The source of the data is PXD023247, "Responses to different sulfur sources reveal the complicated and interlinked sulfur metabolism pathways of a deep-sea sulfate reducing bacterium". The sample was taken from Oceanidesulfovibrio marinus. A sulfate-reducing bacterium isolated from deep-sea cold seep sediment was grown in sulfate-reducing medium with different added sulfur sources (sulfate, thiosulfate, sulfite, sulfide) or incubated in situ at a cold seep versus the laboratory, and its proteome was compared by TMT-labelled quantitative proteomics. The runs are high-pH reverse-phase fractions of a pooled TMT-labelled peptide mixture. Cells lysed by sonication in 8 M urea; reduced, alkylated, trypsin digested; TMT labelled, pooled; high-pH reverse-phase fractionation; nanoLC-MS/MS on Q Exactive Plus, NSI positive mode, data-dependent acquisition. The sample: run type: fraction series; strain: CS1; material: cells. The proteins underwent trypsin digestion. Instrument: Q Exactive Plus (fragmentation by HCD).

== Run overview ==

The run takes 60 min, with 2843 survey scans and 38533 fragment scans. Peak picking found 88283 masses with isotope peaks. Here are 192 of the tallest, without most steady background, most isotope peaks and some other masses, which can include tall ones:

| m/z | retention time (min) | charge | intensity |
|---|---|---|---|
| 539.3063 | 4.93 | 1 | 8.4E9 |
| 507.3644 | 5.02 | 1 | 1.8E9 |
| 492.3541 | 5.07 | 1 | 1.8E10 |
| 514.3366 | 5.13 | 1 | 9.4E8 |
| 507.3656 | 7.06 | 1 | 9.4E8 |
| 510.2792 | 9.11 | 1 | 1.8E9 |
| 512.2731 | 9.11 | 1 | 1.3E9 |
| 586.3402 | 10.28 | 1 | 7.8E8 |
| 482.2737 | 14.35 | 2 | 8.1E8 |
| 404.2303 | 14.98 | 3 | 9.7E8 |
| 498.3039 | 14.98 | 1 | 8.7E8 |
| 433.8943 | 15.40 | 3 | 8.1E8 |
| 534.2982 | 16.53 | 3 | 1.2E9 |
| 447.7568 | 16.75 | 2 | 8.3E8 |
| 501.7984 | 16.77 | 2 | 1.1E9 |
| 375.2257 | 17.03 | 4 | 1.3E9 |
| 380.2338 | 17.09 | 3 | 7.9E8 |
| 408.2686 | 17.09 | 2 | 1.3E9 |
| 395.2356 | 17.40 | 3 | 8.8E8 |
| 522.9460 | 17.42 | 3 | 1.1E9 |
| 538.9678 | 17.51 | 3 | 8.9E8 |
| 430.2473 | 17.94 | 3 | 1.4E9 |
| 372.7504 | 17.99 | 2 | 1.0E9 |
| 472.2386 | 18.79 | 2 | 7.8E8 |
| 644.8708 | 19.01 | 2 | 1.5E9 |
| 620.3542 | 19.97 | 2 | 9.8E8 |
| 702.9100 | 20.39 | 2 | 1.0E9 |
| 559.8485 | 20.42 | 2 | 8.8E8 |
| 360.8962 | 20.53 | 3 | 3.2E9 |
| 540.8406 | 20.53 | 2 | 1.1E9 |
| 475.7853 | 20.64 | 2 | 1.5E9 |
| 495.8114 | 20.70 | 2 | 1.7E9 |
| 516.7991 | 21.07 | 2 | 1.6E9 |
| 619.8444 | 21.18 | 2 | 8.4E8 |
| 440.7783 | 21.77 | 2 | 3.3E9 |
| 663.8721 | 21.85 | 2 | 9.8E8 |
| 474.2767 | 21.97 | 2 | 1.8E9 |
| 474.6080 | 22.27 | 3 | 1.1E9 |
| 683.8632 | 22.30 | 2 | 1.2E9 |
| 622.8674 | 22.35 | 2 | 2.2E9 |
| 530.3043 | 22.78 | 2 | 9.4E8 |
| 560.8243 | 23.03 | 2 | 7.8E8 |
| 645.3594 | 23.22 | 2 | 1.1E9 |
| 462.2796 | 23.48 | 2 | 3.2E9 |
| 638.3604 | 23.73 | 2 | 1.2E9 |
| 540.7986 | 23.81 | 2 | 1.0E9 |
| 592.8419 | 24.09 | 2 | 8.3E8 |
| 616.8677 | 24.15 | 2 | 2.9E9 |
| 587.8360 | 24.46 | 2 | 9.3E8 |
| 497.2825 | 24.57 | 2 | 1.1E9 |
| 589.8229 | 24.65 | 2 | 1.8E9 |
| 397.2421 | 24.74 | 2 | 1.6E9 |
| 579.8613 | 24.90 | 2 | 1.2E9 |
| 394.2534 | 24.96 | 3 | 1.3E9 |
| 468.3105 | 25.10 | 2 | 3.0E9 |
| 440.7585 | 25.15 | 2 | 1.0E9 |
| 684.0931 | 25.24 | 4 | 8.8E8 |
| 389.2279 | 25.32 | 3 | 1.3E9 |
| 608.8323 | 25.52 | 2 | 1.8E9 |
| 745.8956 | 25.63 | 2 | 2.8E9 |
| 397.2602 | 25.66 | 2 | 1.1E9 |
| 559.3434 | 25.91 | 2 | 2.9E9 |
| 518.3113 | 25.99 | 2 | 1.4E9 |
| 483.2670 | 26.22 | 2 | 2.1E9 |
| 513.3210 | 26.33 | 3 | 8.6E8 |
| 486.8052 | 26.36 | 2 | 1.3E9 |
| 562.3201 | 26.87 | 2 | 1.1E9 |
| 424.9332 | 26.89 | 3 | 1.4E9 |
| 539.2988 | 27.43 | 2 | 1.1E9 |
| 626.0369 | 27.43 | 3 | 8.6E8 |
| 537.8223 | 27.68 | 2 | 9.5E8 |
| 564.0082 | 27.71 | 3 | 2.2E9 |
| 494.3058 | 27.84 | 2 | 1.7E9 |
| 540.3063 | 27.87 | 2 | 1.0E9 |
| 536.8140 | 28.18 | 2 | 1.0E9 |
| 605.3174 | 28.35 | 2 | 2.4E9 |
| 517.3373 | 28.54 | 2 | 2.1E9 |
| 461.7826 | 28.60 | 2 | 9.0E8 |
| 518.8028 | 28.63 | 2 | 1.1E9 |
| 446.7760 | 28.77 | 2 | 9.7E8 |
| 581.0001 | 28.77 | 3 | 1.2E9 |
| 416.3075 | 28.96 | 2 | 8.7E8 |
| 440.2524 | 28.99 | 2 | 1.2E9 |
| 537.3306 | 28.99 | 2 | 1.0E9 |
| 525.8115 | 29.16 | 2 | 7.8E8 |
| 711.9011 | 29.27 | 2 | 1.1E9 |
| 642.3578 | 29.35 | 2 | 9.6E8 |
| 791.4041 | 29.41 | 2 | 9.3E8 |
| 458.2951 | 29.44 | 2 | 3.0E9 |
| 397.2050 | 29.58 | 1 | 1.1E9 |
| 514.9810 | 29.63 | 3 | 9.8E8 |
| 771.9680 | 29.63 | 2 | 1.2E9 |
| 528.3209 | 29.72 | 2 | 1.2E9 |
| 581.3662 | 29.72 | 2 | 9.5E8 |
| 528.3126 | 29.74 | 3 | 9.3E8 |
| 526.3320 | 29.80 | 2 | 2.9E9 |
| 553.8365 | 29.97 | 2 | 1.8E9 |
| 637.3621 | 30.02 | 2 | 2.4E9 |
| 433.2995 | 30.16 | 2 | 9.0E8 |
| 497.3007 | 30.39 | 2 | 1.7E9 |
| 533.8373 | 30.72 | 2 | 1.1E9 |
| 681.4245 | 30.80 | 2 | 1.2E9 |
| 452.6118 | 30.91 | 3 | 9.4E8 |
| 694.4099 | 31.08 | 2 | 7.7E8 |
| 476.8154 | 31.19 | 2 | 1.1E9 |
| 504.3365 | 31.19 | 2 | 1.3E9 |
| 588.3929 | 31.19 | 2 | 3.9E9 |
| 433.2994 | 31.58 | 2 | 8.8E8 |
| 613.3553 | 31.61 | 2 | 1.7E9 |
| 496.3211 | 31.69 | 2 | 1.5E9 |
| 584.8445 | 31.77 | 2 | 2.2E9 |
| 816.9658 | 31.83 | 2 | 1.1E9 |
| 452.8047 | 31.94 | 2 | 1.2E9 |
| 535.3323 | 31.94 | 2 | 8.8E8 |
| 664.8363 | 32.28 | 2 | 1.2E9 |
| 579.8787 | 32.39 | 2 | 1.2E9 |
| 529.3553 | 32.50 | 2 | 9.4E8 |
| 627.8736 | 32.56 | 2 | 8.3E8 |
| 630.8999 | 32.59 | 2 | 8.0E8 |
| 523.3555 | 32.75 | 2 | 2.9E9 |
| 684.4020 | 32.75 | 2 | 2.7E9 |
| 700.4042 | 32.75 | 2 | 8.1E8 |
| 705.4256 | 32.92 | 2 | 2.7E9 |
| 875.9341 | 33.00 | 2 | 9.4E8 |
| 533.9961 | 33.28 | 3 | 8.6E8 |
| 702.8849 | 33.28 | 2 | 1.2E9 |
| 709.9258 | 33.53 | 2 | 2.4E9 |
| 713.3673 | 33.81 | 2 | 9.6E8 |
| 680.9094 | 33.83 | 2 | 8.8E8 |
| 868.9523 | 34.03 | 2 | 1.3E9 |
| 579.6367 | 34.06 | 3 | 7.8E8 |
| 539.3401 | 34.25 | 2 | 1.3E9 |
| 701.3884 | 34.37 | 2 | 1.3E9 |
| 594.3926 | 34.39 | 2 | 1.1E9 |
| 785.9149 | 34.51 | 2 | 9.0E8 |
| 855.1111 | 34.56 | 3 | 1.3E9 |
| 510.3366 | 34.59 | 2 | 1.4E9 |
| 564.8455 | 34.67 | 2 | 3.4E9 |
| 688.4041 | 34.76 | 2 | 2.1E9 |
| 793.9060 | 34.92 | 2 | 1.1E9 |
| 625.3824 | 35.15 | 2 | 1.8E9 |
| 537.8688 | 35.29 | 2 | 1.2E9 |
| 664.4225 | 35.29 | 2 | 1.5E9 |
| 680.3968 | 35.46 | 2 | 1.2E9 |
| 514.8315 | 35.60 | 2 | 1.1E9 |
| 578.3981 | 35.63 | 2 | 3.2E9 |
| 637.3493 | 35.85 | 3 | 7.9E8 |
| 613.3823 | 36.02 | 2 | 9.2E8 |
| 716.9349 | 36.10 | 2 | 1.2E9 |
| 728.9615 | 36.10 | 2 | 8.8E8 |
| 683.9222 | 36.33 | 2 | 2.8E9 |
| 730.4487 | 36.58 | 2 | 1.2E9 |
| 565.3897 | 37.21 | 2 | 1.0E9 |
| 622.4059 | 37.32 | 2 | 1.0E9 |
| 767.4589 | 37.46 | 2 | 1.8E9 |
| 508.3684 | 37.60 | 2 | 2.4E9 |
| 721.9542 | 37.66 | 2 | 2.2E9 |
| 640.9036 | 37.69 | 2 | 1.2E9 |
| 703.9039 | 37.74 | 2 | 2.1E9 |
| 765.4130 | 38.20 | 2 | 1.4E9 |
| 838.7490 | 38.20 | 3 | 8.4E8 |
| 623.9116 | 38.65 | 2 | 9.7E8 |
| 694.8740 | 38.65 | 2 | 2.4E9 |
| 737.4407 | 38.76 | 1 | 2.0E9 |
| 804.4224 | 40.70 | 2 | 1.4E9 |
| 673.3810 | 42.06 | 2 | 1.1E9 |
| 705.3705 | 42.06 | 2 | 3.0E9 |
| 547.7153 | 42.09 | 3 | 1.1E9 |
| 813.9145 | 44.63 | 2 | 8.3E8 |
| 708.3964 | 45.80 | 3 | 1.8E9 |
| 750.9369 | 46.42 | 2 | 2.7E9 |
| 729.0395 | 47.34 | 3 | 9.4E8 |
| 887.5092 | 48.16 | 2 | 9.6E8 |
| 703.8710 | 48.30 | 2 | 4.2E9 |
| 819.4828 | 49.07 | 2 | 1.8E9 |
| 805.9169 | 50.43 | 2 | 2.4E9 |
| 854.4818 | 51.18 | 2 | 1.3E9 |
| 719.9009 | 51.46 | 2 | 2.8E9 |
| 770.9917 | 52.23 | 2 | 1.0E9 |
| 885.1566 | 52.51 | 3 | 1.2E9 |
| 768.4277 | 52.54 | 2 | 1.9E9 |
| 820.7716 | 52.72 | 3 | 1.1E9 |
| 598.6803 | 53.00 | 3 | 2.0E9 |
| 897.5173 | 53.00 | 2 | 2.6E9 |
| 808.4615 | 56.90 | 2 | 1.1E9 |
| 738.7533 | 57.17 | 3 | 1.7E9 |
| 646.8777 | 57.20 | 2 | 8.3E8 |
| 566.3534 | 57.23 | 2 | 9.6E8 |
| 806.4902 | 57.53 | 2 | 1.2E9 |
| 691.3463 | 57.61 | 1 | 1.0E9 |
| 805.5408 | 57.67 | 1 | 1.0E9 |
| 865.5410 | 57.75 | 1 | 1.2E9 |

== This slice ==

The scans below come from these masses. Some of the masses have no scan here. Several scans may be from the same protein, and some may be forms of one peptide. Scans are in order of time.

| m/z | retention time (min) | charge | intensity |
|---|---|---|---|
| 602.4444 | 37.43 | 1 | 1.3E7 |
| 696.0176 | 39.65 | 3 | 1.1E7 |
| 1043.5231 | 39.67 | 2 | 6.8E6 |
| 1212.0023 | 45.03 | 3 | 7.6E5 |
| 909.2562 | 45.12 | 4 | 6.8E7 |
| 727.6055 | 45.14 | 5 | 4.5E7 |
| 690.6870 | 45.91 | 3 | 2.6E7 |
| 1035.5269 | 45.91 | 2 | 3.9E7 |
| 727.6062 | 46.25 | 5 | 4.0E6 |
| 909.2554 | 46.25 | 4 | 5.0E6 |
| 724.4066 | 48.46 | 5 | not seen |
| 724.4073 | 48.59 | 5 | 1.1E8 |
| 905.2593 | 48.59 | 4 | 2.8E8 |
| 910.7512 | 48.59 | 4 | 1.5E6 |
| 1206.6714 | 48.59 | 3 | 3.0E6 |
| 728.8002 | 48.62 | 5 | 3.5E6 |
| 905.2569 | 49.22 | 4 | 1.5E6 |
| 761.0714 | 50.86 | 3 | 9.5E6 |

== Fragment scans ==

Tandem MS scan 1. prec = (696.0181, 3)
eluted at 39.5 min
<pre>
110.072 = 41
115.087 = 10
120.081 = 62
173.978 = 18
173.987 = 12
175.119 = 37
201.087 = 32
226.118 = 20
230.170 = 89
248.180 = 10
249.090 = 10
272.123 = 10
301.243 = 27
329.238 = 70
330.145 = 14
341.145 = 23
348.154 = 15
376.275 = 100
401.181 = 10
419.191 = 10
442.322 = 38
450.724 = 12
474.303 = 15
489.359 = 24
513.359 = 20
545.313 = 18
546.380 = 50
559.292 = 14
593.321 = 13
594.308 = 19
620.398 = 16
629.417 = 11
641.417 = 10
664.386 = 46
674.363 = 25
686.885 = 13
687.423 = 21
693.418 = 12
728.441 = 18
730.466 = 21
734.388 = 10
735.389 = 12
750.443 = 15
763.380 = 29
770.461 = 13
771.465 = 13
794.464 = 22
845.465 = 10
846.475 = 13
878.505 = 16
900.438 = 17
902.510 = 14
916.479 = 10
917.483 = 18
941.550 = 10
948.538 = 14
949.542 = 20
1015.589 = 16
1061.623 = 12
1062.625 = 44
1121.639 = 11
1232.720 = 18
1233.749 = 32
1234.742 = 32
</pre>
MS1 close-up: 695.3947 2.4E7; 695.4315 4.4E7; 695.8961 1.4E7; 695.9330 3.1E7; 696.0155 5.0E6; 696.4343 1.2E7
Putative IDs:
1. EAFAEAPQDSFVTM(+15.99)GIK(+229.16) - firm, 99%
Source protein: DUF4198 domain-containing protein (DQK91_18590, A0A6P1ZCS2)
Peaks accounted for: 376.275 = y1, 489.359 = y2, 546.380 = y3, 693.418 = y4, 794.464 = y5, 734.388 = y11^2, 201.087 = b2, 348.154 = b3, 419.191 = b4, 629.417 = y4-CH4SO, 730.466 = y5-CH4SO, 330.145 = b3-H2O, 401.181 = b4-H2O, 272.123 = internal AEA, 341.145 = internal PQD, 120.081 = immonium F, 230.170 = whole tag

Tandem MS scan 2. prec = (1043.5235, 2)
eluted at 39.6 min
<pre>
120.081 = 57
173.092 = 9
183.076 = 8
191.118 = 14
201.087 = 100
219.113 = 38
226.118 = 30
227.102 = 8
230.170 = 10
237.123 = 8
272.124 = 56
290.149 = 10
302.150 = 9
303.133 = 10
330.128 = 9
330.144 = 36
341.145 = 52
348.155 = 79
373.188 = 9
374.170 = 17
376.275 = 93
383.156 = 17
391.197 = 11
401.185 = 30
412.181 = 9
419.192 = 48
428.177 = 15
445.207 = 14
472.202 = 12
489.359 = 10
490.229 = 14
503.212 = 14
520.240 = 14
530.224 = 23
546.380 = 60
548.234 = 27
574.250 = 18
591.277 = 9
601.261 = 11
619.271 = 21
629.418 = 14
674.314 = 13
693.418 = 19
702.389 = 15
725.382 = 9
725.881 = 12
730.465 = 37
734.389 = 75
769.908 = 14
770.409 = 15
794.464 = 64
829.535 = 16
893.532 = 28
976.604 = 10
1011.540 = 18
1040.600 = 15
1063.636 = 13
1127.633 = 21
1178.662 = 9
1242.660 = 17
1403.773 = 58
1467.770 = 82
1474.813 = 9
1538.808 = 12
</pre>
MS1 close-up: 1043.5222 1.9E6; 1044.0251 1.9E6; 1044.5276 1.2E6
Same neutral mass as scan 1, at another charge and at about the same time. The peaks in common include scan 1's b3, b4, y1, y2, y3, y4, y5 and y11^2.
Putative IDs:
1. EAFAEAPQDSFVTM(+15.99)GIK(+229.16) - firm, 99%
Source protein: DUF4198 domain-containing protein (DQK91_18590, A0A6P1ZCS2)
Peaks accounted for: 376.275 = y1, 489.359 = y2, 546.380 = y3, 693.418 = y4, 794.464 = y5, 893.532 = y6, 1040.600 = y7, 1127.633 = y8, 1242.660 = y9, 1467.770 = y11, 734.389 = y11^2, 1538.808 = y12, 769.908 = y12^2, 201.087 = b2, 348.155 = b3, 419.192 = b4, 548.234 = b5, 619.271 = b6, 629.418 = y4-CH4SO, 730.465 = y5-CH4SO, 829.535 = y6-CH4SO, 976.604 = y7-CH4SO, 1063.636 = y8-CH4SO, 1178.662 = y9-CH4SO, 1403.773 = y11-CH4SO, 702.389 = y11-CH4SO^2, 725.382 = y11-H2O^2, 725.881 = y11-NH3^2, 1474.813 = y12-CH4SO, 183.076 = b2-H2O, 330.144 = b3-H2O, 401.185 = b4-H2O, 530.224 = b5-H2O, 601.261 = b6-H2O, 173.092 = a2, 391.197 = a4, 520.240 = a5, 591.277 = a6, 191.118 = internal AF-CO, 219.113 = internal AF, 226.118 = internal PQ, 272.124 = internal AEA, 290.149 = internal AFA, 341.145 = internal PQD, 412.181 = internal APQD, 428.177 = internal PQDS, 674.314 = internal PQDSFV, 120.081 = immonium F, 230.170 = whole tag, 770.409 = y12^2 isotope

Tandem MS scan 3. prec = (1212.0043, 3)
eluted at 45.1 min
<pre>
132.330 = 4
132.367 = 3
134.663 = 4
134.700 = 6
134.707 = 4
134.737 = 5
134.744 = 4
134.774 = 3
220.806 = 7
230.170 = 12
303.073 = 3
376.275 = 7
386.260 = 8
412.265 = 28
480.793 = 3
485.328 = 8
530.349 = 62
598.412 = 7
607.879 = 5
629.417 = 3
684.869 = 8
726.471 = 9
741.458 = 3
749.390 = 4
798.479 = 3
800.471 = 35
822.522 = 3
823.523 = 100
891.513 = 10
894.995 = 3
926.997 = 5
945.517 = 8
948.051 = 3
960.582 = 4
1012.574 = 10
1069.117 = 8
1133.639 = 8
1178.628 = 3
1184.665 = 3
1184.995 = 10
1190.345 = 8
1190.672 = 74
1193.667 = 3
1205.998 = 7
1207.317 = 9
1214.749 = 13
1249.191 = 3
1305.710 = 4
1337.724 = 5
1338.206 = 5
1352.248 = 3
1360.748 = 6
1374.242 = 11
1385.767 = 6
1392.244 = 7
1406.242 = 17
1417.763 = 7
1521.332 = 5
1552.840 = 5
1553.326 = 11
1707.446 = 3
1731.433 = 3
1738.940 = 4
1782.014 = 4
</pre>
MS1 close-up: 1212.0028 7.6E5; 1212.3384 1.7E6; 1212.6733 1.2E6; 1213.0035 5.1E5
Putative IDs:
1. (+229.16)-GVVLSDGK(+229.16)PVANADLEIEFM(+15.99)NHPPVPGK(+229.16) - firm, 99%
Source protein: DUF4198 domain-containing protein (DQK91_18590, A0A6P1ZCS2)
Peaks accounted for: 376.275 = y1, 530.349 = y3, 629.417 = y4, 726.471 = y5, 823.523 = y6, 412.265 = y6^2, 960.582 = y7, 480.793 = y7^2, 684.869 = y10^2, 749.390 = y11^2, 926.997 = y14^2, 1417.763 = y22^2, 386.260 = b2, 485.328 = b3, 598.412 = b4, 800.471 = b6, 1214.749 = b8, 607.879 = b8^2, 741.458 = b11^2, 798.479 = b12^2, 1782.014 = b14, 891.513 = b14^2, 948.051 = b15^2, 1012.574 = b16^2, 1069.117 = b17^2, 1133.639 = b18^2, 1406.242 = b22^2, 1552.840 = b25^2, 894.995 = y14-CH4SO^2, 1385.767 = y22-CH4SO^2, 1190.672 = parent-CH4SO^3, 1205.998 = parent-H2O^3, 230.170 = whole tag

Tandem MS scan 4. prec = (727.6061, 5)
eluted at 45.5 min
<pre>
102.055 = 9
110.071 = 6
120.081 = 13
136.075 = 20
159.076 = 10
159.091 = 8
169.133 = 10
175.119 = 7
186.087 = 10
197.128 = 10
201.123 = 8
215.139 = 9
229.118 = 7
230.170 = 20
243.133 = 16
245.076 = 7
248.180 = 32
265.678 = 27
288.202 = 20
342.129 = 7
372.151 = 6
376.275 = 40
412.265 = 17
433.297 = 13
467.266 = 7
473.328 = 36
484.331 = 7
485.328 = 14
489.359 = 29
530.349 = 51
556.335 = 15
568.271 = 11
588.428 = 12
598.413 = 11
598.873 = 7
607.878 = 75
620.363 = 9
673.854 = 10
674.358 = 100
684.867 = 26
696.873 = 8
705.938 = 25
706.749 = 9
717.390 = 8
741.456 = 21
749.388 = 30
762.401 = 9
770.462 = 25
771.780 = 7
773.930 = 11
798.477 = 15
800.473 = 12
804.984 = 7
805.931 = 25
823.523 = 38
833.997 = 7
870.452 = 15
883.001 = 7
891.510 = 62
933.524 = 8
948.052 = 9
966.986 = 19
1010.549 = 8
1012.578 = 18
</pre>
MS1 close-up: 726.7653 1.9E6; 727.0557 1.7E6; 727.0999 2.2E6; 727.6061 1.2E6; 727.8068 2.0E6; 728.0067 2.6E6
The same neutral mass as scan 3, in a different charge state and at about the same time. Shared peaks include that scan's b15^2, b16^2, y1, y3, y6, y6^2, y10^2 and y11^2.
Putative IDs:
1. (+229.16)-GVVLSDGK(+229.16)PVANADLEIEFM(+15.99)NHPPVPGK(+229.16) - firm, 99%
Source protein: DUF4198 domain-containing protein (DQK91_18590, A0A6P1ZCS2)
Peaks accounted for: 376.275 = y1, 433.297 = y2, 530.349 = y3, 265.678 = y3^2, 823.523 = y6, 412.265 = y6^2, 684.867 = y10^2, 749.388 = y11^2, 805.931 = y12^2, 870.452 = y13^2, 485.328 = b3, 598.413 = b4, 800.473 = b6, 607.878 = b8^2, 705.938 = b10^2, 741.456 = b11^2, 798.477 = b12^2, 833.997 = b13^2, 891.510 = b14^2, 948.052 = b15^2, 1012.578 = b16^2, 717.390 = y11-CH4SO^2, 773.930 = y12-CH4SO^2, 598.873 = b8-H2O^2, 883.001 = b14-NH3^2, 169.133 = internal PV-CO, 186.087 = internal AN, 197.128 = internal PV, 201.123 = internal LS, 215.139 = internal LE-CO, 229.118 = internal DL, 243.133 = internal LE, 372.151 = internal ANAD, 568.271 = internal PVANAD, 102.055 = immonium E, 110.071 = immonium H, 120.081 = immonium F, 230.170 = whole tag

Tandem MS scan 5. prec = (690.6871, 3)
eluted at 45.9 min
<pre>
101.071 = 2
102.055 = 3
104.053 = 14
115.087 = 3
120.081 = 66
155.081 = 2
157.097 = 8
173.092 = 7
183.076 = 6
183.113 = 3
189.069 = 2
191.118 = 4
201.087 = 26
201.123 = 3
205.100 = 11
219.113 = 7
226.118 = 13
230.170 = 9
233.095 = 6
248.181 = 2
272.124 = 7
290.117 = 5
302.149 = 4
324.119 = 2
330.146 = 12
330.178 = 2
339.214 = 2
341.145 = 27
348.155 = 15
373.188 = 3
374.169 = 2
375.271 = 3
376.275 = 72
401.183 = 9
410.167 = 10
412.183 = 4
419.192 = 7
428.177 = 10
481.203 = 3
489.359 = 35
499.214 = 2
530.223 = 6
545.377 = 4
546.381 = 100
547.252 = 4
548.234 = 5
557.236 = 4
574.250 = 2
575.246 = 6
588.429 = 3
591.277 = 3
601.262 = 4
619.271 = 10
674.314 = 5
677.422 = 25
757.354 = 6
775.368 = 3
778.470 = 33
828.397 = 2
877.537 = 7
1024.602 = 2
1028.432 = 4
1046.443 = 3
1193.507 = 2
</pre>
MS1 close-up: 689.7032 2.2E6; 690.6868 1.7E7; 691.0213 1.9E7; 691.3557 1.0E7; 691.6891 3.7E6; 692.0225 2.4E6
Compared with scan 2, the neutral mass is about 15.99 Da lighter. Shared peaks include that scan's b2, b3, b4, b5, b6, y1, y2 and y3. Shifted by that mass: scan 2's y4 to 677.422, y5 to 778.470, y6 to 877.537, y7 to 1024.602.
Putative IDs:
1. EAFAEAPQDSFVTMGIK(+229.16) - firm, 99%
Source protein: DUF4198 domain-containing protein (DQK91_18590, A0A6P1ZCS2)
Peaks accounted for: 376.275 = y1, 489.359 = y2, 546.381 = y3, 677.422 = y4, 339.214 = y4^2, 778.470 = y5, 877.537 = y6, 1024.602 = y7, 201.087 = b2, 348.155 = b3, 419.192 = b4, 548.234 = b5, 619.271 = b6, 1046.443 = b10, 1193.507 = b11, 183.076 = b2-H2O, 330.146 = b3-H2O, 401.183 = b4-H2O, 530.223 = b5-H2O, 601.262 = b6-H2O, 1028.432 = b10-H2O, 102.055 = a1, 173.092 = a2, 591.277 = a6, 183.113 = internal VT-H2O, 189.069 = internal MG, 191.118 = internal AF-CO, 201.123 = internal VT, 205.100 = internal TM-CO, 219.113 = internal AF, 226.118 = internal PQ, 233.095 = internal TM, 272.124 = internal AEA, 290.117 = internal TMG, 341.145 = internal PQD, 412.183 = internal APQD, 428.177 = internal PQDS, 575.246 = internal PQDSF, 674.314 = internal PQDSFV, 101.071 = immonium Q, 104.053 = immonium M, 120.081 = immonium F, 230.170 = whole tag

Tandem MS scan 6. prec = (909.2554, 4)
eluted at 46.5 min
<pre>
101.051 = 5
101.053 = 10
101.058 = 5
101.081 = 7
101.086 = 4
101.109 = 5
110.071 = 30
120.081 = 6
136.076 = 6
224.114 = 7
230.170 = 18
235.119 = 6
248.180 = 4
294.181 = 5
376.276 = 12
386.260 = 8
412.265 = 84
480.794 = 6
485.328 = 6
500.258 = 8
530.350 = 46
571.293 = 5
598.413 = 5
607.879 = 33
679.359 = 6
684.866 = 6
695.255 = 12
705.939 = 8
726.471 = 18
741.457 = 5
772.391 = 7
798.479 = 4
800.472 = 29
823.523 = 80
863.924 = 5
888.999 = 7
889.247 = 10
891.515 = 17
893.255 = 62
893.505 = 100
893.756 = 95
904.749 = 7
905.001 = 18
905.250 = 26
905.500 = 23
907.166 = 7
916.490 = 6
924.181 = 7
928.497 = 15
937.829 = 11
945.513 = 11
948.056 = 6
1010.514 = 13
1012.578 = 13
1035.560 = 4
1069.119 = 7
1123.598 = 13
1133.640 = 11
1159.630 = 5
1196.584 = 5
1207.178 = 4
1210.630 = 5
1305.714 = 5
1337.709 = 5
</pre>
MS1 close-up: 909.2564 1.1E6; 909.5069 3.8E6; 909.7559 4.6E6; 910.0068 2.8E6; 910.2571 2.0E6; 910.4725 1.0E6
The same neutral mass as scan 3, in a different charge state. The peaks in common include scan 3's b18^2, y1, y3, y5, y6, y6^2, y7^2 and y10^2.
Putative IDs:
1. (+229.16)-GVVLSDGK(+229.16)PVANADLEIEFM(+15.99)NHPPVPGK(+229.16) - firm, 99%
Source protein: DUF4198 domain-containing protein (DQK91_18590, A0A6P1ZCS2)
Peaks accounted for: 376.276 = y1, 530.350 = y3, 726.471 = y5, 823.523 = y6, 412.265 = y6^2, 480.794 = y7^2, 684.866 = y10^2, 1210.630 = y20^2, 945.513 = y22^3, 386.260 = b2, 485.328 = b3, 598.413 = b4, 800.472 = b6, 607.879 = b8^2, 705.939 = b10^2, 741.457 = b11^2, 798.479 = b12^2, 891.515 = b14^2, 948.056 = b15^2, 1012.578 = b16^2, 1069.119 = b17^2, 1133.640 = b18^2, 1207.178 = b19^2, 1337.709 = b21^2, 937.829 = b22^3, 1035.560 = b25^3, 893.255 = parent-CH4SO^4, 904.749 = parent-H2O^4, 905.001 = parent-NH3^4, 235.119 = internal HP, 294.181 = internal PPV, 110.071 = immonium H, 120.081 = immonium F, 230.170 = whole tag, 893.505 = parent-CH4SO^4 isotope, 893.756 = parent-CH4SO^4 2nd isotope, 905.250 = parent-NH3^4 isotope, 905.500 = parent-NH3^4 2nd isotope

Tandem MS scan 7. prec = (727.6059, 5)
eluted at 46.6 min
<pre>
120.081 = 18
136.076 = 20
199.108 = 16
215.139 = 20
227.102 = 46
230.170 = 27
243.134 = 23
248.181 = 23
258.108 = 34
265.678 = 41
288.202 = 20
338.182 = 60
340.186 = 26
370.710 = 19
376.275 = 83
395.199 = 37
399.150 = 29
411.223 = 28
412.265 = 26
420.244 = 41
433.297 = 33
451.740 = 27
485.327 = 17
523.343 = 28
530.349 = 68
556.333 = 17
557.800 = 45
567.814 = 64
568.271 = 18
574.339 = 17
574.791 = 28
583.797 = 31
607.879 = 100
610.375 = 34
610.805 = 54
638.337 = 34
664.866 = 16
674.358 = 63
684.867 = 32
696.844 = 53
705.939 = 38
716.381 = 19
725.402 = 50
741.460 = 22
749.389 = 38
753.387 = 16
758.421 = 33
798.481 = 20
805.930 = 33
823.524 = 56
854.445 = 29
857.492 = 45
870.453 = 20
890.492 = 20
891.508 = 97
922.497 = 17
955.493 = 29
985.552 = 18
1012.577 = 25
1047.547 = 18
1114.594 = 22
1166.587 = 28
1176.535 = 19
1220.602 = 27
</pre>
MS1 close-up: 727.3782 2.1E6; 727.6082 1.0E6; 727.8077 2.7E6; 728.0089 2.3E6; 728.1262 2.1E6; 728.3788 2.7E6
The same neutral mass as scan 6, in a different charge state and at about the same time. Recurring here: that scan's b12^2, b14^2, b16^2, y1, y3, y6, y6^2 and y10^2.
Putative IDs:
1. (+229.16)-GVVLSDGK(+229.16)PVANADLEIEFM(+15.99)NHPPVPGK(+229.16) - firm, 99%
Source protein: DUF4198 domain-containing protein (DQK91_18590, A0A6P1ZCS2)
Peaks accounted for: 376.275 = y1, 433.297 = y2, 530.349 = y3, 265.678 = y3^2, 823.524 = y6, 412.265 = y6^2, 684.867 = y10^2, 749.389 = y11^2, 805.930 = y12^2, 870.453 = y13^2, 485.327 = b3, 857.492 = b7, 607.879 = b8^2, 705.939 = b10^2, 741.460 = b11^2, 798.481 = b12^2, 891.508 = b14^2, 1012.577 = b16^2, 568.271 = internal PVANAD, 120.081 = immonium F, 230.170 = whole tag

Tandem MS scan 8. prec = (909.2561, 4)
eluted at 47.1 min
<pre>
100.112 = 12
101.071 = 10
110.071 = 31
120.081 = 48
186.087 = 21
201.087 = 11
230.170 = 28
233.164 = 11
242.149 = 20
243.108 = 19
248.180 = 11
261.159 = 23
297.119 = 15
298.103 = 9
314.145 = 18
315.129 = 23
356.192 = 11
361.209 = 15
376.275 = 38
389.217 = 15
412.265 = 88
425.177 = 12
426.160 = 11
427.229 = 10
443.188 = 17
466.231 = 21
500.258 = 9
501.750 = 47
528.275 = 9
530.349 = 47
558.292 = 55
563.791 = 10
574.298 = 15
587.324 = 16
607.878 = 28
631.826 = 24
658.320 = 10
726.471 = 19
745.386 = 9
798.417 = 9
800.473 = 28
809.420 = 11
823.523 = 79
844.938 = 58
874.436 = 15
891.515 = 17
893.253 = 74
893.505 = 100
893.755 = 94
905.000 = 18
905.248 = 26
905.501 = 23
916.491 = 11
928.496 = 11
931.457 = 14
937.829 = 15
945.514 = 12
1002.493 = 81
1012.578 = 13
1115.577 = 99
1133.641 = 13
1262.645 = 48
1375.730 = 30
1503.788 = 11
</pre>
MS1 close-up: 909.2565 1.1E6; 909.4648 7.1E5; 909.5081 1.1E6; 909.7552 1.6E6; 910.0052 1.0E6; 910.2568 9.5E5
Same neutral mass as scan 4, at another charge, but 2 min later. The peaks in common include that scan's b6, b8^2, b14^2, b16^2, y1, y3, y6 and y6^2.
Putative IDs:
1. (+229.16)-GVVLSDGK(+229.16)PVANADLEIEFM(+15.99)NHPPVPGK(+229.16) - good, 90%
Source protein: DUF4198 domain-containing protein (DQK91_18590, A0A6P1ZCS2)
Peaks accounted for: 376.275 = y1, 530.349 = y3, 726.471 = y5, 823.523 = y6, 412.265 = y6^2, 945.514 = y22^3, 800.473 = b6, 607.878 = b8^2, 891.515 = b14^2, 1012.578 = b16^2, 1133.641 = b18^2, 937.829 = b22^3, 893.253 = parent-CH4SO^4, 905.000 = parent-NH3^4, 356.192 = internal VANA, 110.071 = immonium H, 120.081 = immonium F, 230.170 = whole tag, 893.505 = parent-CH4SO^4 isotope, 893.755 = parent-CH4SO^4 2nd isotope, 905.248 = parent-NH3^4 isotope, 905.501 = parent-NH3^4 2nd isotope

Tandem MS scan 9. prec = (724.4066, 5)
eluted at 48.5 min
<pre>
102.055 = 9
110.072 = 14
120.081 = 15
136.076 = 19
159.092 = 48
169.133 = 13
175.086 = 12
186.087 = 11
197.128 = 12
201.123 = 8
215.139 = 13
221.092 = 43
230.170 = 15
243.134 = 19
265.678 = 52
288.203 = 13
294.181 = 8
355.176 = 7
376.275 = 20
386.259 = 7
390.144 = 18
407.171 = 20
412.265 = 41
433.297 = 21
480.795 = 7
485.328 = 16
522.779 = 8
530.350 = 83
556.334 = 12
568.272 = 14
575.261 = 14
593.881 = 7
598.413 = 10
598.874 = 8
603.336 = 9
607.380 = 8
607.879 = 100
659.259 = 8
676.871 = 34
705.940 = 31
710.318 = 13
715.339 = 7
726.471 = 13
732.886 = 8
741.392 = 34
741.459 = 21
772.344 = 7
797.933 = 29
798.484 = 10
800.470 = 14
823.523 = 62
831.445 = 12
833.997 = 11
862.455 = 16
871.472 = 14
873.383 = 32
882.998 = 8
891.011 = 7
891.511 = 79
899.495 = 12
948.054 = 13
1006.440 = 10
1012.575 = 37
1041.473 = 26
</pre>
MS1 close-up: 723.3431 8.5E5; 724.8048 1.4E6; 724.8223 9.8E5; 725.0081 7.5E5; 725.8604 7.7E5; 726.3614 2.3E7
Against scan 3, the neutral mass is about 15.99 Da lighter. Recurring here: that scan's b15^2, b16^2, y1, y3, y5, y6, y6^2 and y7^2. Shifted by that mass, divided by the ion's charge: that scan's y10^2 to 676.871, y11^2 to 741.392.
Putative IDs:
1. (+229.16)-GVVLSDGK(+229.16)PVANADLEIEFMNHPPVPGK(+229.16) - firm, 99%
Source protein: DUF4198 domain-containing protein (DQK91_18590, A0A6P1ZCS2)
Peaks accounted for: 376.275 = y1, 433.297 = y2, 530.350 = y3, 265.678 = y3^2, 726.471 = y5, 823.523 = y6, 412.265 = y6^2, 480.795 = y7^2, 603.336 = y9^2, 676.871 = y10^2, 741.392 = y11^2, 797.933 = y12^2, 862.455 = y13^2, 386.259 = b2, 485.328 = b3, 598.413 = b4, 800.470 = b6, 607.879 = b8^2, 705.940 = b10^2, 741.459 = b11^2, 798.484 = b12^2, 833.997 = b13^2, 891.511 = b14^2, 948.054 = b15^2, 1012.575 = b16^2, 732.886 = y11-NH3^2, 598.874 = b8-H2O^2, 882.998 = b14-NH3^2, 169.133 = internal PV-CO, 186.087 = internal AN, 197.128 = internal PV, 201.123 = internal LS, 215.139 = internal LE-CO, 243.134 = internal LE, 294.181 = internal PPV, 568.272 = internal PVANAD, 102.055 = immonium E, 110.072 = immonium H, 120.081 = immonium F, 230.170 = whole tag

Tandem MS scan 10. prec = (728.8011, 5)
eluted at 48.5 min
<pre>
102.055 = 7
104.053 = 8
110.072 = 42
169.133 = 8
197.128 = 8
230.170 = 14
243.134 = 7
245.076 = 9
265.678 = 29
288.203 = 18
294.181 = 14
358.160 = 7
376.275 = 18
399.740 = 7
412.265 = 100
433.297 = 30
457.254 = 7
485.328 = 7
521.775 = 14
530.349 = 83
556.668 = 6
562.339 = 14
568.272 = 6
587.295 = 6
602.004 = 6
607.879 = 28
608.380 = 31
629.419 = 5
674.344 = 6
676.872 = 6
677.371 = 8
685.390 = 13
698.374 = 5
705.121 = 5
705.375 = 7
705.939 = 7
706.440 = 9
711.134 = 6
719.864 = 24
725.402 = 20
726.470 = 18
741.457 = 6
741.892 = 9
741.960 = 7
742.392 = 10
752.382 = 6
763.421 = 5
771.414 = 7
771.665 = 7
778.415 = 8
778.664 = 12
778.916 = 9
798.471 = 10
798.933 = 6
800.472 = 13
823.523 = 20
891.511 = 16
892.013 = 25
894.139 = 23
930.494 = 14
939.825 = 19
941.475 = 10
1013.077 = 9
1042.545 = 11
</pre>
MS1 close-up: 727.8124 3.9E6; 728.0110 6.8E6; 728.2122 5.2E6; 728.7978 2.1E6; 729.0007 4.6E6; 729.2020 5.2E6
Against scan 9, the neutral mass is about 21.97 Da heavier. The peaks in common include scan 9's y1, y2, y3, y3^2, y5, y6, y6^2 and y10^2. Shifted by that mass, divided by the ion's charge: that scan's y11^2 to 752.382.
Putative IDs:
1. (+229.16)-GVVLSDGK(+229.16)PVANADLEIEFMNHPPVPGK(+229.16) with a sodium ion in place of a proton (+21.982 Da) (unlocalised) - good, 90%
Source protein: DUF4198 domain-containing protein (DQK91_18590, A0A6P1ZCS2)
Peaks accounted for: 376.275 = y1, 433.297 = y2, 530.349 = y3, 265.678 = y3^2, 629.419 = y4, 726.470 = y5, 823.523 = y6, 412.265 = y6^2, 676.872 = y10^2, 752.382 = y11^2, 485.328 = b3, 800.472 = b6, 607.879 = b8^2, 705.939 = b10^2, 741.457 = b11^2, 891.511 = b14^2, 939.825 = b22^3, 725.402 = parent-NH3^5, 169.133 = internal PV-CO, 197.128 = internal PV, 243.134 = internal LE, 294.181 = internal PPV, 358.160 = internal DLE, 568.272 = internal PVANAD, 102.055 = immonium E, 104.053 = immonium M, 110.072 = immonium H, 230.170 = whole tag, 608.380 = b8^2 isotope, 677.371 = y10^2 isotope, 706.440 = b10^2 isotope, 741.960 = b11^2 isotope, 892.013 = b14^2 isotope

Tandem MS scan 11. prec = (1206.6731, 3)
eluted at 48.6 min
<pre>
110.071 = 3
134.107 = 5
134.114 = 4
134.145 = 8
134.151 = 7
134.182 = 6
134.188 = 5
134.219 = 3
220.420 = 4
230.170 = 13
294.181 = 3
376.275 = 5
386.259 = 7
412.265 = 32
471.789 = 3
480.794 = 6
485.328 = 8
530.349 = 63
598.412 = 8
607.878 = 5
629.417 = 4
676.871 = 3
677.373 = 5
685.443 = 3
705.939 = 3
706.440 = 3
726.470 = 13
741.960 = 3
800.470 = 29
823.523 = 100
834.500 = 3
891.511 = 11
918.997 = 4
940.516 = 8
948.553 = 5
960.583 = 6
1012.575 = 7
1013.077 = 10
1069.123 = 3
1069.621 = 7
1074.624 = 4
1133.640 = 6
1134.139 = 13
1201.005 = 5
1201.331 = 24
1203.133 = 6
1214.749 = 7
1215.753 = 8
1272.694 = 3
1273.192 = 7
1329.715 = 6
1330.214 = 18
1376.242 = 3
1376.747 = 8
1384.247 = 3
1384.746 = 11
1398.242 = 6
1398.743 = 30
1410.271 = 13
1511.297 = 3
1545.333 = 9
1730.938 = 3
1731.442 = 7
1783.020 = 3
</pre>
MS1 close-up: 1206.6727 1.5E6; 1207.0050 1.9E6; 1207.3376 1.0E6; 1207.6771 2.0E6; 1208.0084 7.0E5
Same neutral mass as scan 9, at another charge and at about the same time. Recurring here: scan 9's b16^2, y1, y3, y5, y6, y6^2, y7^2 and y10^2.
Putative IDs:
1. (+229.16)-GVVLSDGK(+229.16)PVANADLEIEFMNHPPVPGK(+229.16) - firm, 99%
Source protein: DUF4198 domain-containing protein (DQK91_18590, A0A6P1ZCS2)
Peaks accounted for: 376.275 = y1, 530.349 = y3, 629.417 = y4, 726.470 = y5, 823.523 = y6, 412.265 = y6^2, 960.583 = y7, 480.794 = y7^2, 1074.624 = y8, 676.871 = y10^2, 918.997 = y14^2, 386.259 = b2, 485.328 = b3, 598.412 = b4, 685.443 = b5, 800.470 = b6, 1214.749 = b8, 607.878 = b8^2, 705.939 = b10^2, 891.511 = b14^2, 1012.575 = b16^2, 1069.123 = b17^2, 1133.640 = b18^2, 1272.694 = b20^2, 1329.715 = b21^2, 1398.242 = b22^2, 294.181 = internal PPV, 110.071 = immonium H, 230.170 = whole tag, 677.373 = y10^2 isotope, 706.440 = b10^2 isotope, 1013.077 = b16^2 isotope, 1069.621 = b17^2 isotope, 1134.139 = b18^2 isotope, 1215.753 = b8 isotope, 1273.192 = b20^2 isotope

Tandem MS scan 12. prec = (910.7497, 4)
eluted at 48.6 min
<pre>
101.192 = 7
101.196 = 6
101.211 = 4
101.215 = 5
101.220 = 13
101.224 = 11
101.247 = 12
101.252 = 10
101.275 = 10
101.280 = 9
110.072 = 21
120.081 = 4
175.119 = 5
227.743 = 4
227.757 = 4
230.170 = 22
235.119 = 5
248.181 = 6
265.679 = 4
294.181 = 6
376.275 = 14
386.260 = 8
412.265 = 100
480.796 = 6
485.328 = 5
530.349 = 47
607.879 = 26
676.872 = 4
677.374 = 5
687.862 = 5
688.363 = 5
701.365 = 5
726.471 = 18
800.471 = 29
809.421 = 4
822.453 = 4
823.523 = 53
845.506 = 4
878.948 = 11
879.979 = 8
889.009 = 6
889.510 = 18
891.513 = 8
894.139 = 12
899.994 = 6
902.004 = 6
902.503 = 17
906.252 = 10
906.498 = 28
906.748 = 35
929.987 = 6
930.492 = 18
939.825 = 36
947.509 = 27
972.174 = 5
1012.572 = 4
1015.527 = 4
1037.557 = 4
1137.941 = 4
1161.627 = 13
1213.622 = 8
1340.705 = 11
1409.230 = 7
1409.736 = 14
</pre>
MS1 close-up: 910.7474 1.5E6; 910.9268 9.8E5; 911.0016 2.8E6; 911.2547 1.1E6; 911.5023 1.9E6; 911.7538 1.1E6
Putative IDs:
1. (+229.16)-GVVLSDGK(+229.16)PVANADLEIEFMNHPPVPGK(+229.16) with a sodium ion in place of a proton (+21.982 Da); the site is not settled - tentative, 40%
2. other - tentative, 60%
Source protein: DUF4198 domain-containing protein (DQK91_18590, A0A6P1ZCS2), if the peptide is right
Peaks accounted for: 376.275 = y1, 530.349 = y3, 265.679 = y3^2, 726.471 = y5, 823.523 = y6, 412.265 = y6^2, 480.796 = y7^2, 676.872 = y10^2, 929.987 = y14^2, 1213.622 = y20^2, 809.421 = y20^3, 947.509 = y22^3, 386.260 = b2, 485.328 = b3, 800.471 = b6, 607.879 = b8^2, 891.513 = b14^2, 1012.572 = b16^2, 1340.705 = b21^2, 1409.230 = b22^2, 939.825 = b22^3, 972.174 = b23^3, 1037.557 = b25^3, 906.252 = parent-H2O^4, 906.498 = parent-NH3^4, 235.119 = internal HP, 294.181 = internal PPV, 110.072 = immonium H, 120.081 = immonium F, 230.170 = whole tag, 677.374 = y10^2 isotope, 906.748 = parent-NH3^4 isotope, 1409.736 = b22^2 isotope

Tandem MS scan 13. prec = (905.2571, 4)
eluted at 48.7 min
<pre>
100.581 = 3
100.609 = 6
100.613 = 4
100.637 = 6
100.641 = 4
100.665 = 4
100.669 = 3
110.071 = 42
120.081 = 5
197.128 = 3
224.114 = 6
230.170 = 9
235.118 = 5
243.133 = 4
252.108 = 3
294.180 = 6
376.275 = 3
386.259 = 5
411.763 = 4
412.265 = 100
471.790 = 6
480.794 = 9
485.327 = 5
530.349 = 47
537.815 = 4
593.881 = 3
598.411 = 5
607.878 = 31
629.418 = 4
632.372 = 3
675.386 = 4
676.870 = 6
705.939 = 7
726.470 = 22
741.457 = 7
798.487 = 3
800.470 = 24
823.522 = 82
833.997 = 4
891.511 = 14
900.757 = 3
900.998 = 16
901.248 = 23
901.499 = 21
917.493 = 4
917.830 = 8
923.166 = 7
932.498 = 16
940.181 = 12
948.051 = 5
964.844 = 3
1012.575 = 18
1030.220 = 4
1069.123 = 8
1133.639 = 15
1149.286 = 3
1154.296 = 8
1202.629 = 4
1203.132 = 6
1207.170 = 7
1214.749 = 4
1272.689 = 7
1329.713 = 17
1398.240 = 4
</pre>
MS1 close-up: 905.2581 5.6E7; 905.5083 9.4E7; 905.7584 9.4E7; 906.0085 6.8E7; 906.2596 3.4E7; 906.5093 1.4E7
Same neutral mass as scan 11, in a different charge state and at about the same time. The peaks in common include that scan's y1, y3, y4, y5, y6, y6^2, y7^2 and y10^2.
Putative IDs:
1. (+229.16)-GVVLSDGK(+229.16)PVANADLEIEFMNHPPVPGK(+229.16) - firm, 99%
Source protein: DUF4198 domain-containing protein (DQK91_18590, A0A6P1ZCS2)
Peaks accounted for: 376.275 = y1, 530.349 = y3, 629.418 = y4, 726.470 = y5, 823.522 = y6, 412.265 = y6^2, 480.794 = y7^2, 537.815 = y8^2, 676.870 = y10^2, 1202.629 = y20^2, 940.181 = y22^3, 386.259 = b2, 485.327 = b3, 598.411 = b4, 800.470 = b6, 1214.749 = b8, 607.878 = b8^2, 705.939 = b10^2, 741.457 = b11^2, 833.997 = b13^2, 891.511 = b14^2, 948.051 = b15^2, 1012.575 = b16^2, 1069.123 = b17^2, 1133.639 = b18^2, 1207.170 = b19^2, 1272.689 = b20^2, 1329.713 = b21^2, 1398.240 = b22^2, 932.498 = b22^3, 964.844 = b23^3, 1030.220 = b25^3, 900.757 = parent-H2O^4, 900.998 = parent-NH3^4, 197.128 = internal PV, 224.114 = internal NH-CO, 235.118 = internal HP, 243.133 = internal LE, 252.108 = internal NH, 294.180 = internal PPV, 110.071 = immonium H, 120.081 = immonium F, 230.170 = whole tag, 901.248 = parent-NH3^4 isotope, 901.499 = parent-NH3^4 2nd isotope, 1203.132 = y20^2 isotope

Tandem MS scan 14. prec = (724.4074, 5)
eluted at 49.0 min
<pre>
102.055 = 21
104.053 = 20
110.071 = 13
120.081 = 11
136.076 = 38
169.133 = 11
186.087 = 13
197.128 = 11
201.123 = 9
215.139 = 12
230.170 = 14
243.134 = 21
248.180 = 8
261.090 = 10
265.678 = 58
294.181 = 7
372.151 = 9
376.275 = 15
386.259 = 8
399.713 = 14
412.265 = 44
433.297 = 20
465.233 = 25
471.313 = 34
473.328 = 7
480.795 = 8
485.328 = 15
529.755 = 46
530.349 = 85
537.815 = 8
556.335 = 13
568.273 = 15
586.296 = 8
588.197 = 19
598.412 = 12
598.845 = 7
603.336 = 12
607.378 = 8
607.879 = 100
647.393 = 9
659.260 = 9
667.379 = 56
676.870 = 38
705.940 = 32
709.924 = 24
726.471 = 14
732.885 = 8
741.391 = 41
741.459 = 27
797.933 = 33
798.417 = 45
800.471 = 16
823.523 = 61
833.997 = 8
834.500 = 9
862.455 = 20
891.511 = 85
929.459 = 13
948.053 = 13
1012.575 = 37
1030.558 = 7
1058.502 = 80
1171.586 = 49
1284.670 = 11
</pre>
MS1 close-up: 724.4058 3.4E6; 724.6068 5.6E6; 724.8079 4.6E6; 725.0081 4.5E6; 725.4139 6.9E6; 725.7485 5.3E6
Same neutral mass as scan 13, at another charge and at about the same time. The peaks in common include scan 13's y1, y3, y5, y6, y6^2, y7^2, y8^2 and y10^2.
Putative IDs:
1. (+229.16)-GVVLSDGK(+229.16)PVANADLEIEFMNHPPVPGK(+229.16) - firm, 99%
Source protein: DUF4198 domain-containing protein (DQK91_18590, A0A6P1ZCS2)
Peaks accounted for: 376.275 = y1, 433.297 = y2, 530.349 = y3, 265.678 = y3^2, 726.471 = y5, 823.523 = y6, 412.265 = y6^2, 480.795 = y7^2, 537.815 = y8^2, 603.336 = y9^2, 676.870 = y10^2, 741.391 = y11^2, 797.933 = y12^2, 862.455 = y13^2, 386.259 = b2, 485.328 = b3, 598.412 = b4, 800.471 = b6, 607.879 = b8^2, 705.940 = b10^2, 741.459 = b11^2, 833.997 = b13^2, 891.511 = b14^2, 948.053 = b15^2, 1012.575 = b16^2, 732.885 = y11-NH3^2, 647.393 = b9-H2O^2, 169.133 = internal PV-CO, 186.087 = internal AN, 197.128 = internal PV, 201.123 = internal LS, 215.139 = internal LE-CO, 243.134 = internal LE, 294.181 = internal PPV, 372.151 = internal ANAD, 568.273 = internal PVANAD, 102.055 = immonium E, 104.053 = immonium M, 110.071 = immonium H, 120.081 = immonium F, 230.170 = whole tag, 834.500 = b13^2 isotope

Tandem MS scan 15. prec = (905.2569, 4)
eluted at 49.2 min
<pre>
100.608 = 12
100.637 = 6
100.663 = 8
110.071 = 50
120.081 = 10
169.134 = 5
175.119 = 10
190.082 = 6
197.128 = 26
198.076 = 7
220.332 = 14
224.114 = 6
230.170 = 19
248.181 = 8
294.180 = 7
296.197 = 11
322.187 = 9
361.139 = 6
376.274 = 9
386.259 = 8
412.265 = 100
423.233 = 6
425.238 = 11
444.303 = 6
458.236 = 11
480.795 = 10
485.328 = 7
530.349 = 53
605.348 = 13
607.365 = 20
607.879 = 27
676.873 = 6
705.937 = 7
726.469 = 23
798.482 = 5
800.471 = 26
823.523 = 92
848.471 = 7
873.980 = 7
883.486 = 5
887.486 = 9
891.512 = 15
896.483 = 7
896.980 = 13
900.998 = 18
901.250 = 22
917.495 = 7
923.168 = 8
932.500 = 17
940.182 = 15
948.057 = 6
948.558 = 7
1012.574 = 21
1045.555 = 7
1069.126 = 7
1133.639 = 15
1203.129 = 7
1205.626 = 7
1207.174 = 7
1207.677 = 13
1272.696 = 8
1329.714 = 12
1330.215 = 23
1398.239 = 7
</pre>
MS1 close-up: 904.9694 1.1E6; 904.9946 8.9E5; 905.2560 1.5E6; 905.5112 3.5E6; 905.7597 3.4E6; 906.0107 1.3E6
Same precursor as scan 13. Shared peaks include that scan's y1, y3, y5, y6, y6^2, y7^2, y10^2 and y22^3.
Putative IDs:
1. (+229.16)-GVVLSDGK(+229.16)PVANADLEIEFMNHPPVPGK(+229.16) - firm, 99%
Source protein: DUF4198 domain-containing protein (DQK91_18590, A0A6P1ZCS2)
Peaks accounted for: 376.274 = y1, 530.349 = y3, 726.469 = y5, 823.523 = y6, 412.265 = y6^2, 480.795 = y7^2, 676.873 = y10^2, 940.182 = y22^3, 386.259 = b2, 485.328 = b3, 800.471 = b6, 607.879 = b8^2, 705.937 = b10^2, 798.482 = b12^2, 891.512 = b14^2, 948.057 = b15^2, 1012.574 = b16^2, 1069.126 = b17^2, 1133.639 = b18^2, 1207.174 = b19^2, 1272.696 = b20^2, 1329.714 = b21^2, 1398.239 = b22^2, 932.500 = b22^3, 900.998 = parent-NH3^4, 169.134 = internal PV-CO, 197.128 = internal PV, 294.180 = internal PPV, 110.071 = immonium H, 120.081 = immonium F, 230.170 = whole tag, 901.250 = parent-NH3^4 isotope, 948.558 = b15^2 isotope, 1207.677 = b19^2 isotope, 1330.215 = b21^2 isotope

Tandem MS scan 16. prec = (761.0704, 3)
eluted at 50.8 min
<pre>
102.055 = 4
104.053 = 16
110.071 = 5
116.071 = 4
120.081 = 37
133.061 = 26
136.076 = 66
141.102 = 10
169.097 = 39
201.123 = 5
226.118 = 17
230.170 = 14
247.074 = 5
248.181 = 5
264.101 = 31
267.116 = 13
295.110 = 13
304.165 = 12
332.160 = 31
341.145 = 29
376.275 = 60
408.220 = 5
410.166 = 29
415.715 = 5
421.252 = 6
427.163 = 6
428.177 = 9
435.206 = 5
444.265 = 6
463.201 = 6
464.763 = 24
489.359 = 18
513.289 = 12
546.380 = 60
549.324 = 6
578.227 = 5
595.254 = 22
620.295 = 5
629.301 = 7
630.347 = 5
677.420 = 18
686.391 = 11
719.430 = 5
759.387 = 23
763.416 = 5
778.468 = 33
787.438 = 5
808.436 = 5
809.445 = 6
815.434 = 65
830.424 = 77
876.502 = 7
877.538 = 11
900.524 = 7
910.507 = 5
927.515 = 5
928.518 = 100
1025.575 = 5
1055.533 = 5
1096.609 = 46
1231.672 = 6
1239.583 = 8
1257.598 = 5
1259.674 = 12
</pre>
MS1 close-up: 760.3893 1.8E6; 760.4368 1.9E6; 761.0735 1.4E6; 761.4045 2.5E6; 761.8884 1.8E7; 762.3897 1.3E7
Against scan 5, this peptide measures about 211.15 Da heavier. The peaks in common include scan 5's y1, y2, y3, y4, y5 and y6. Moved by the same mass: that scan's b4 to 630.347, b5 to 759.387, b6 to 830.424, b10 to 1257.598.
Putative IDs:
1. (+229.16)-E(-18.01)AFAEAPQDSFVTMGIK(+229.16) - fair, 70%
2. (+229.16)-EAFAE(-18.01)APQDSFVTMGIK(+229.16) - speculative, 15%
3. other - speculative, 15%
Source protein: DUF4198 domain-containing protein (DQK91_18590, A0A6P1ZCS2)
Peaks accounted for (best match): 376.275 = y1, 489.359 = y2, 546.380 = y3, 677.420 = y4, 778.468 = y5, 877.538 = y6, 630.347 = b4, 759.387 = b5, 830.424 = b6, 1055.533 = b8, 1257.598 = b10, 1239.583 = b10-H2O, 341.145 = internal PQD, 428.177 = internal PQDS, 102.055 = immonium E, 104.053 = immonium M, 120.081 = immonium F, 230.170 = whole tag

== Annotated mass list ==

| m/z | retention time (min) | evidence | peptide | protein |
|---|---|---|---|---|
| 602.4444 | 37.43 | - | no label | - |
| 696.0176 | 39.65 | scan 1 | EAFAEAPQDSFVTM(+15.99)GIK(+229.16) | DUF4198 domain-containing protein (A0A6P1ZCS2) |
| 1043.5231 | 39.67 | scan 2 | EAFAEAPQDSFVTM(+15.99)GIK(+229.16) | DUF4198 domain-containing protein (A0A6P1ZCS2) |
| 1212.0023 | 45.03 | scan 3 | (+229.16)-GVVLSDGK(+229.16)PVANADLEIEFM(+15.99)NHPPVPGK(+229.16) | DUF4198 domain-containing protein (A0A6P1ZCS2) |
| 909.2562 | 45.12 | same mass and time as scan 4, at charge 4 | (+229.16)-GVVLSDGK(+229.16)PVANADLEIEFM(+15.99)NHPPVPGK(+229.16) | DUF4198 domain-containing protein (A0A6P1ZCS2) |
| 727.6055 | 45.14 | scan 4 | (+229.16)-GVVLSDGK(+229.16)PVANADLEIEFM(+15.99)NHPPVPGK(+229.16) | DUF4198 domain-containing protein (A0A6P1ZCS2) |
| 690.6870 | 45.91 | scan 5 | EAFAEAPQDSFVTMGIK(+229.16) | DUF4198 domain-containing protein (A0A6P1ZCS2) |
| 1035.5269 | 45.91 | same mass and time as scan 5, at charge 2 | EAFAEAPQDSFVTMGIK(+229.16) | DUF4198 domain-containing protein (A0A6P1ZCS2) |
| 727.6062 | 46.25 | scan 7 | (+229.16)-GVVLSDGK(+229.16)PVANADLEIEFM(+15.99)NHPPVPGK(+229.16) | DUF4198 domain-containing protein (A0A6P1ZCS2) |
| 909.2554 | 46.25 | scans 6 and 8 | (+229.16)-GVVLSDGK(+229.16)PVANADLEIEFM(+15.99)NHPPVPGK(+229.16) | DUF4198 domain-containing protein (A0A6P1ZCS2) |
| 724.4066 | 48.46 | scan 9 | (+229.16)-GVVLSDGK(+229.16)PVANADLEIEFMNHPPVPGK(+229.16) | DUF4198 domain-containing protein (A0A6P1ZCS2) |
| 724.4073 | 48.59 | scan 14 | (+229.16)-GVVLSDGK(+229.16)PVANADLEIEFMNHPPVPGK(+229.16) | DUF4198 domain-containing protein (A0A6P1ZCS2) |
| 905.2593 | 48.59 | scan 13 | (+229.16)-GVVLSDGK(+229.16)PVANADLEIEFMNHPPVPGK(+229.16) | DUF4198 domain-containing protein (A0A6P1ZCS2) |
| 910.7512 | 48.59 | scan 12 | (+229.16)-GVVLSDGK(+229.16)PVANADLEIEFMNHPPVPGK(+229.16) with a sodium ion in place of a proton (+21.982 Da) (unlocalised) (only a guess) | DUF4198 domain-containing protein (A0A6P1ZCS2), if the peptide is right |
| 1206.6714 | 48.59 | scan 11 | (+229.16)-GVVLSDGK(+229.16)PVANADLEIEFMNHPPVPGK(+229.16) | DUF4198 domain-containing protein (A0A6P1ZCS2) |
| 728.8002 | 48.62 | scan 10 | (+229.16)-GVVLSDGK(+229.16)PVANADLEIEFMNHPPVPGK(+229.16) + a sodium ion in place of a proton (+21.982 Da) (site open) | DUF4198 domain-containing protein (A0A6P1ZCS2) |
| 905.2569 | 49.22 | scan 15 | (+229.16)-GVVLSDGK(+229.16)PVANADLEIEFMNHPPVPGK(+229.16) | DUF4198 domain-containing protein (A0A6P1ZCS2) |
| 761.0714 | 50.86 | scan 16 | (+229.16)-E(-18.01)AFAEAPQDSFVTMGIK(+229.16) (site uncertain) | DUF4198 domain-containing protein (A0A6P1ZCS2) |

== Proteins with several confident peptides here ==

- Scans 1, 2, 3, 4, 5, 6, 7, 8, 9, 10, 11, 13, 14, 15 and 16: 2 peptides of DUF4198 domain-containing protein (DQK91_18590, A0A6P1ZCS2). These scans cover residues 175-202 and 208-224 of its 273 residues. Scan 12 may belong here too.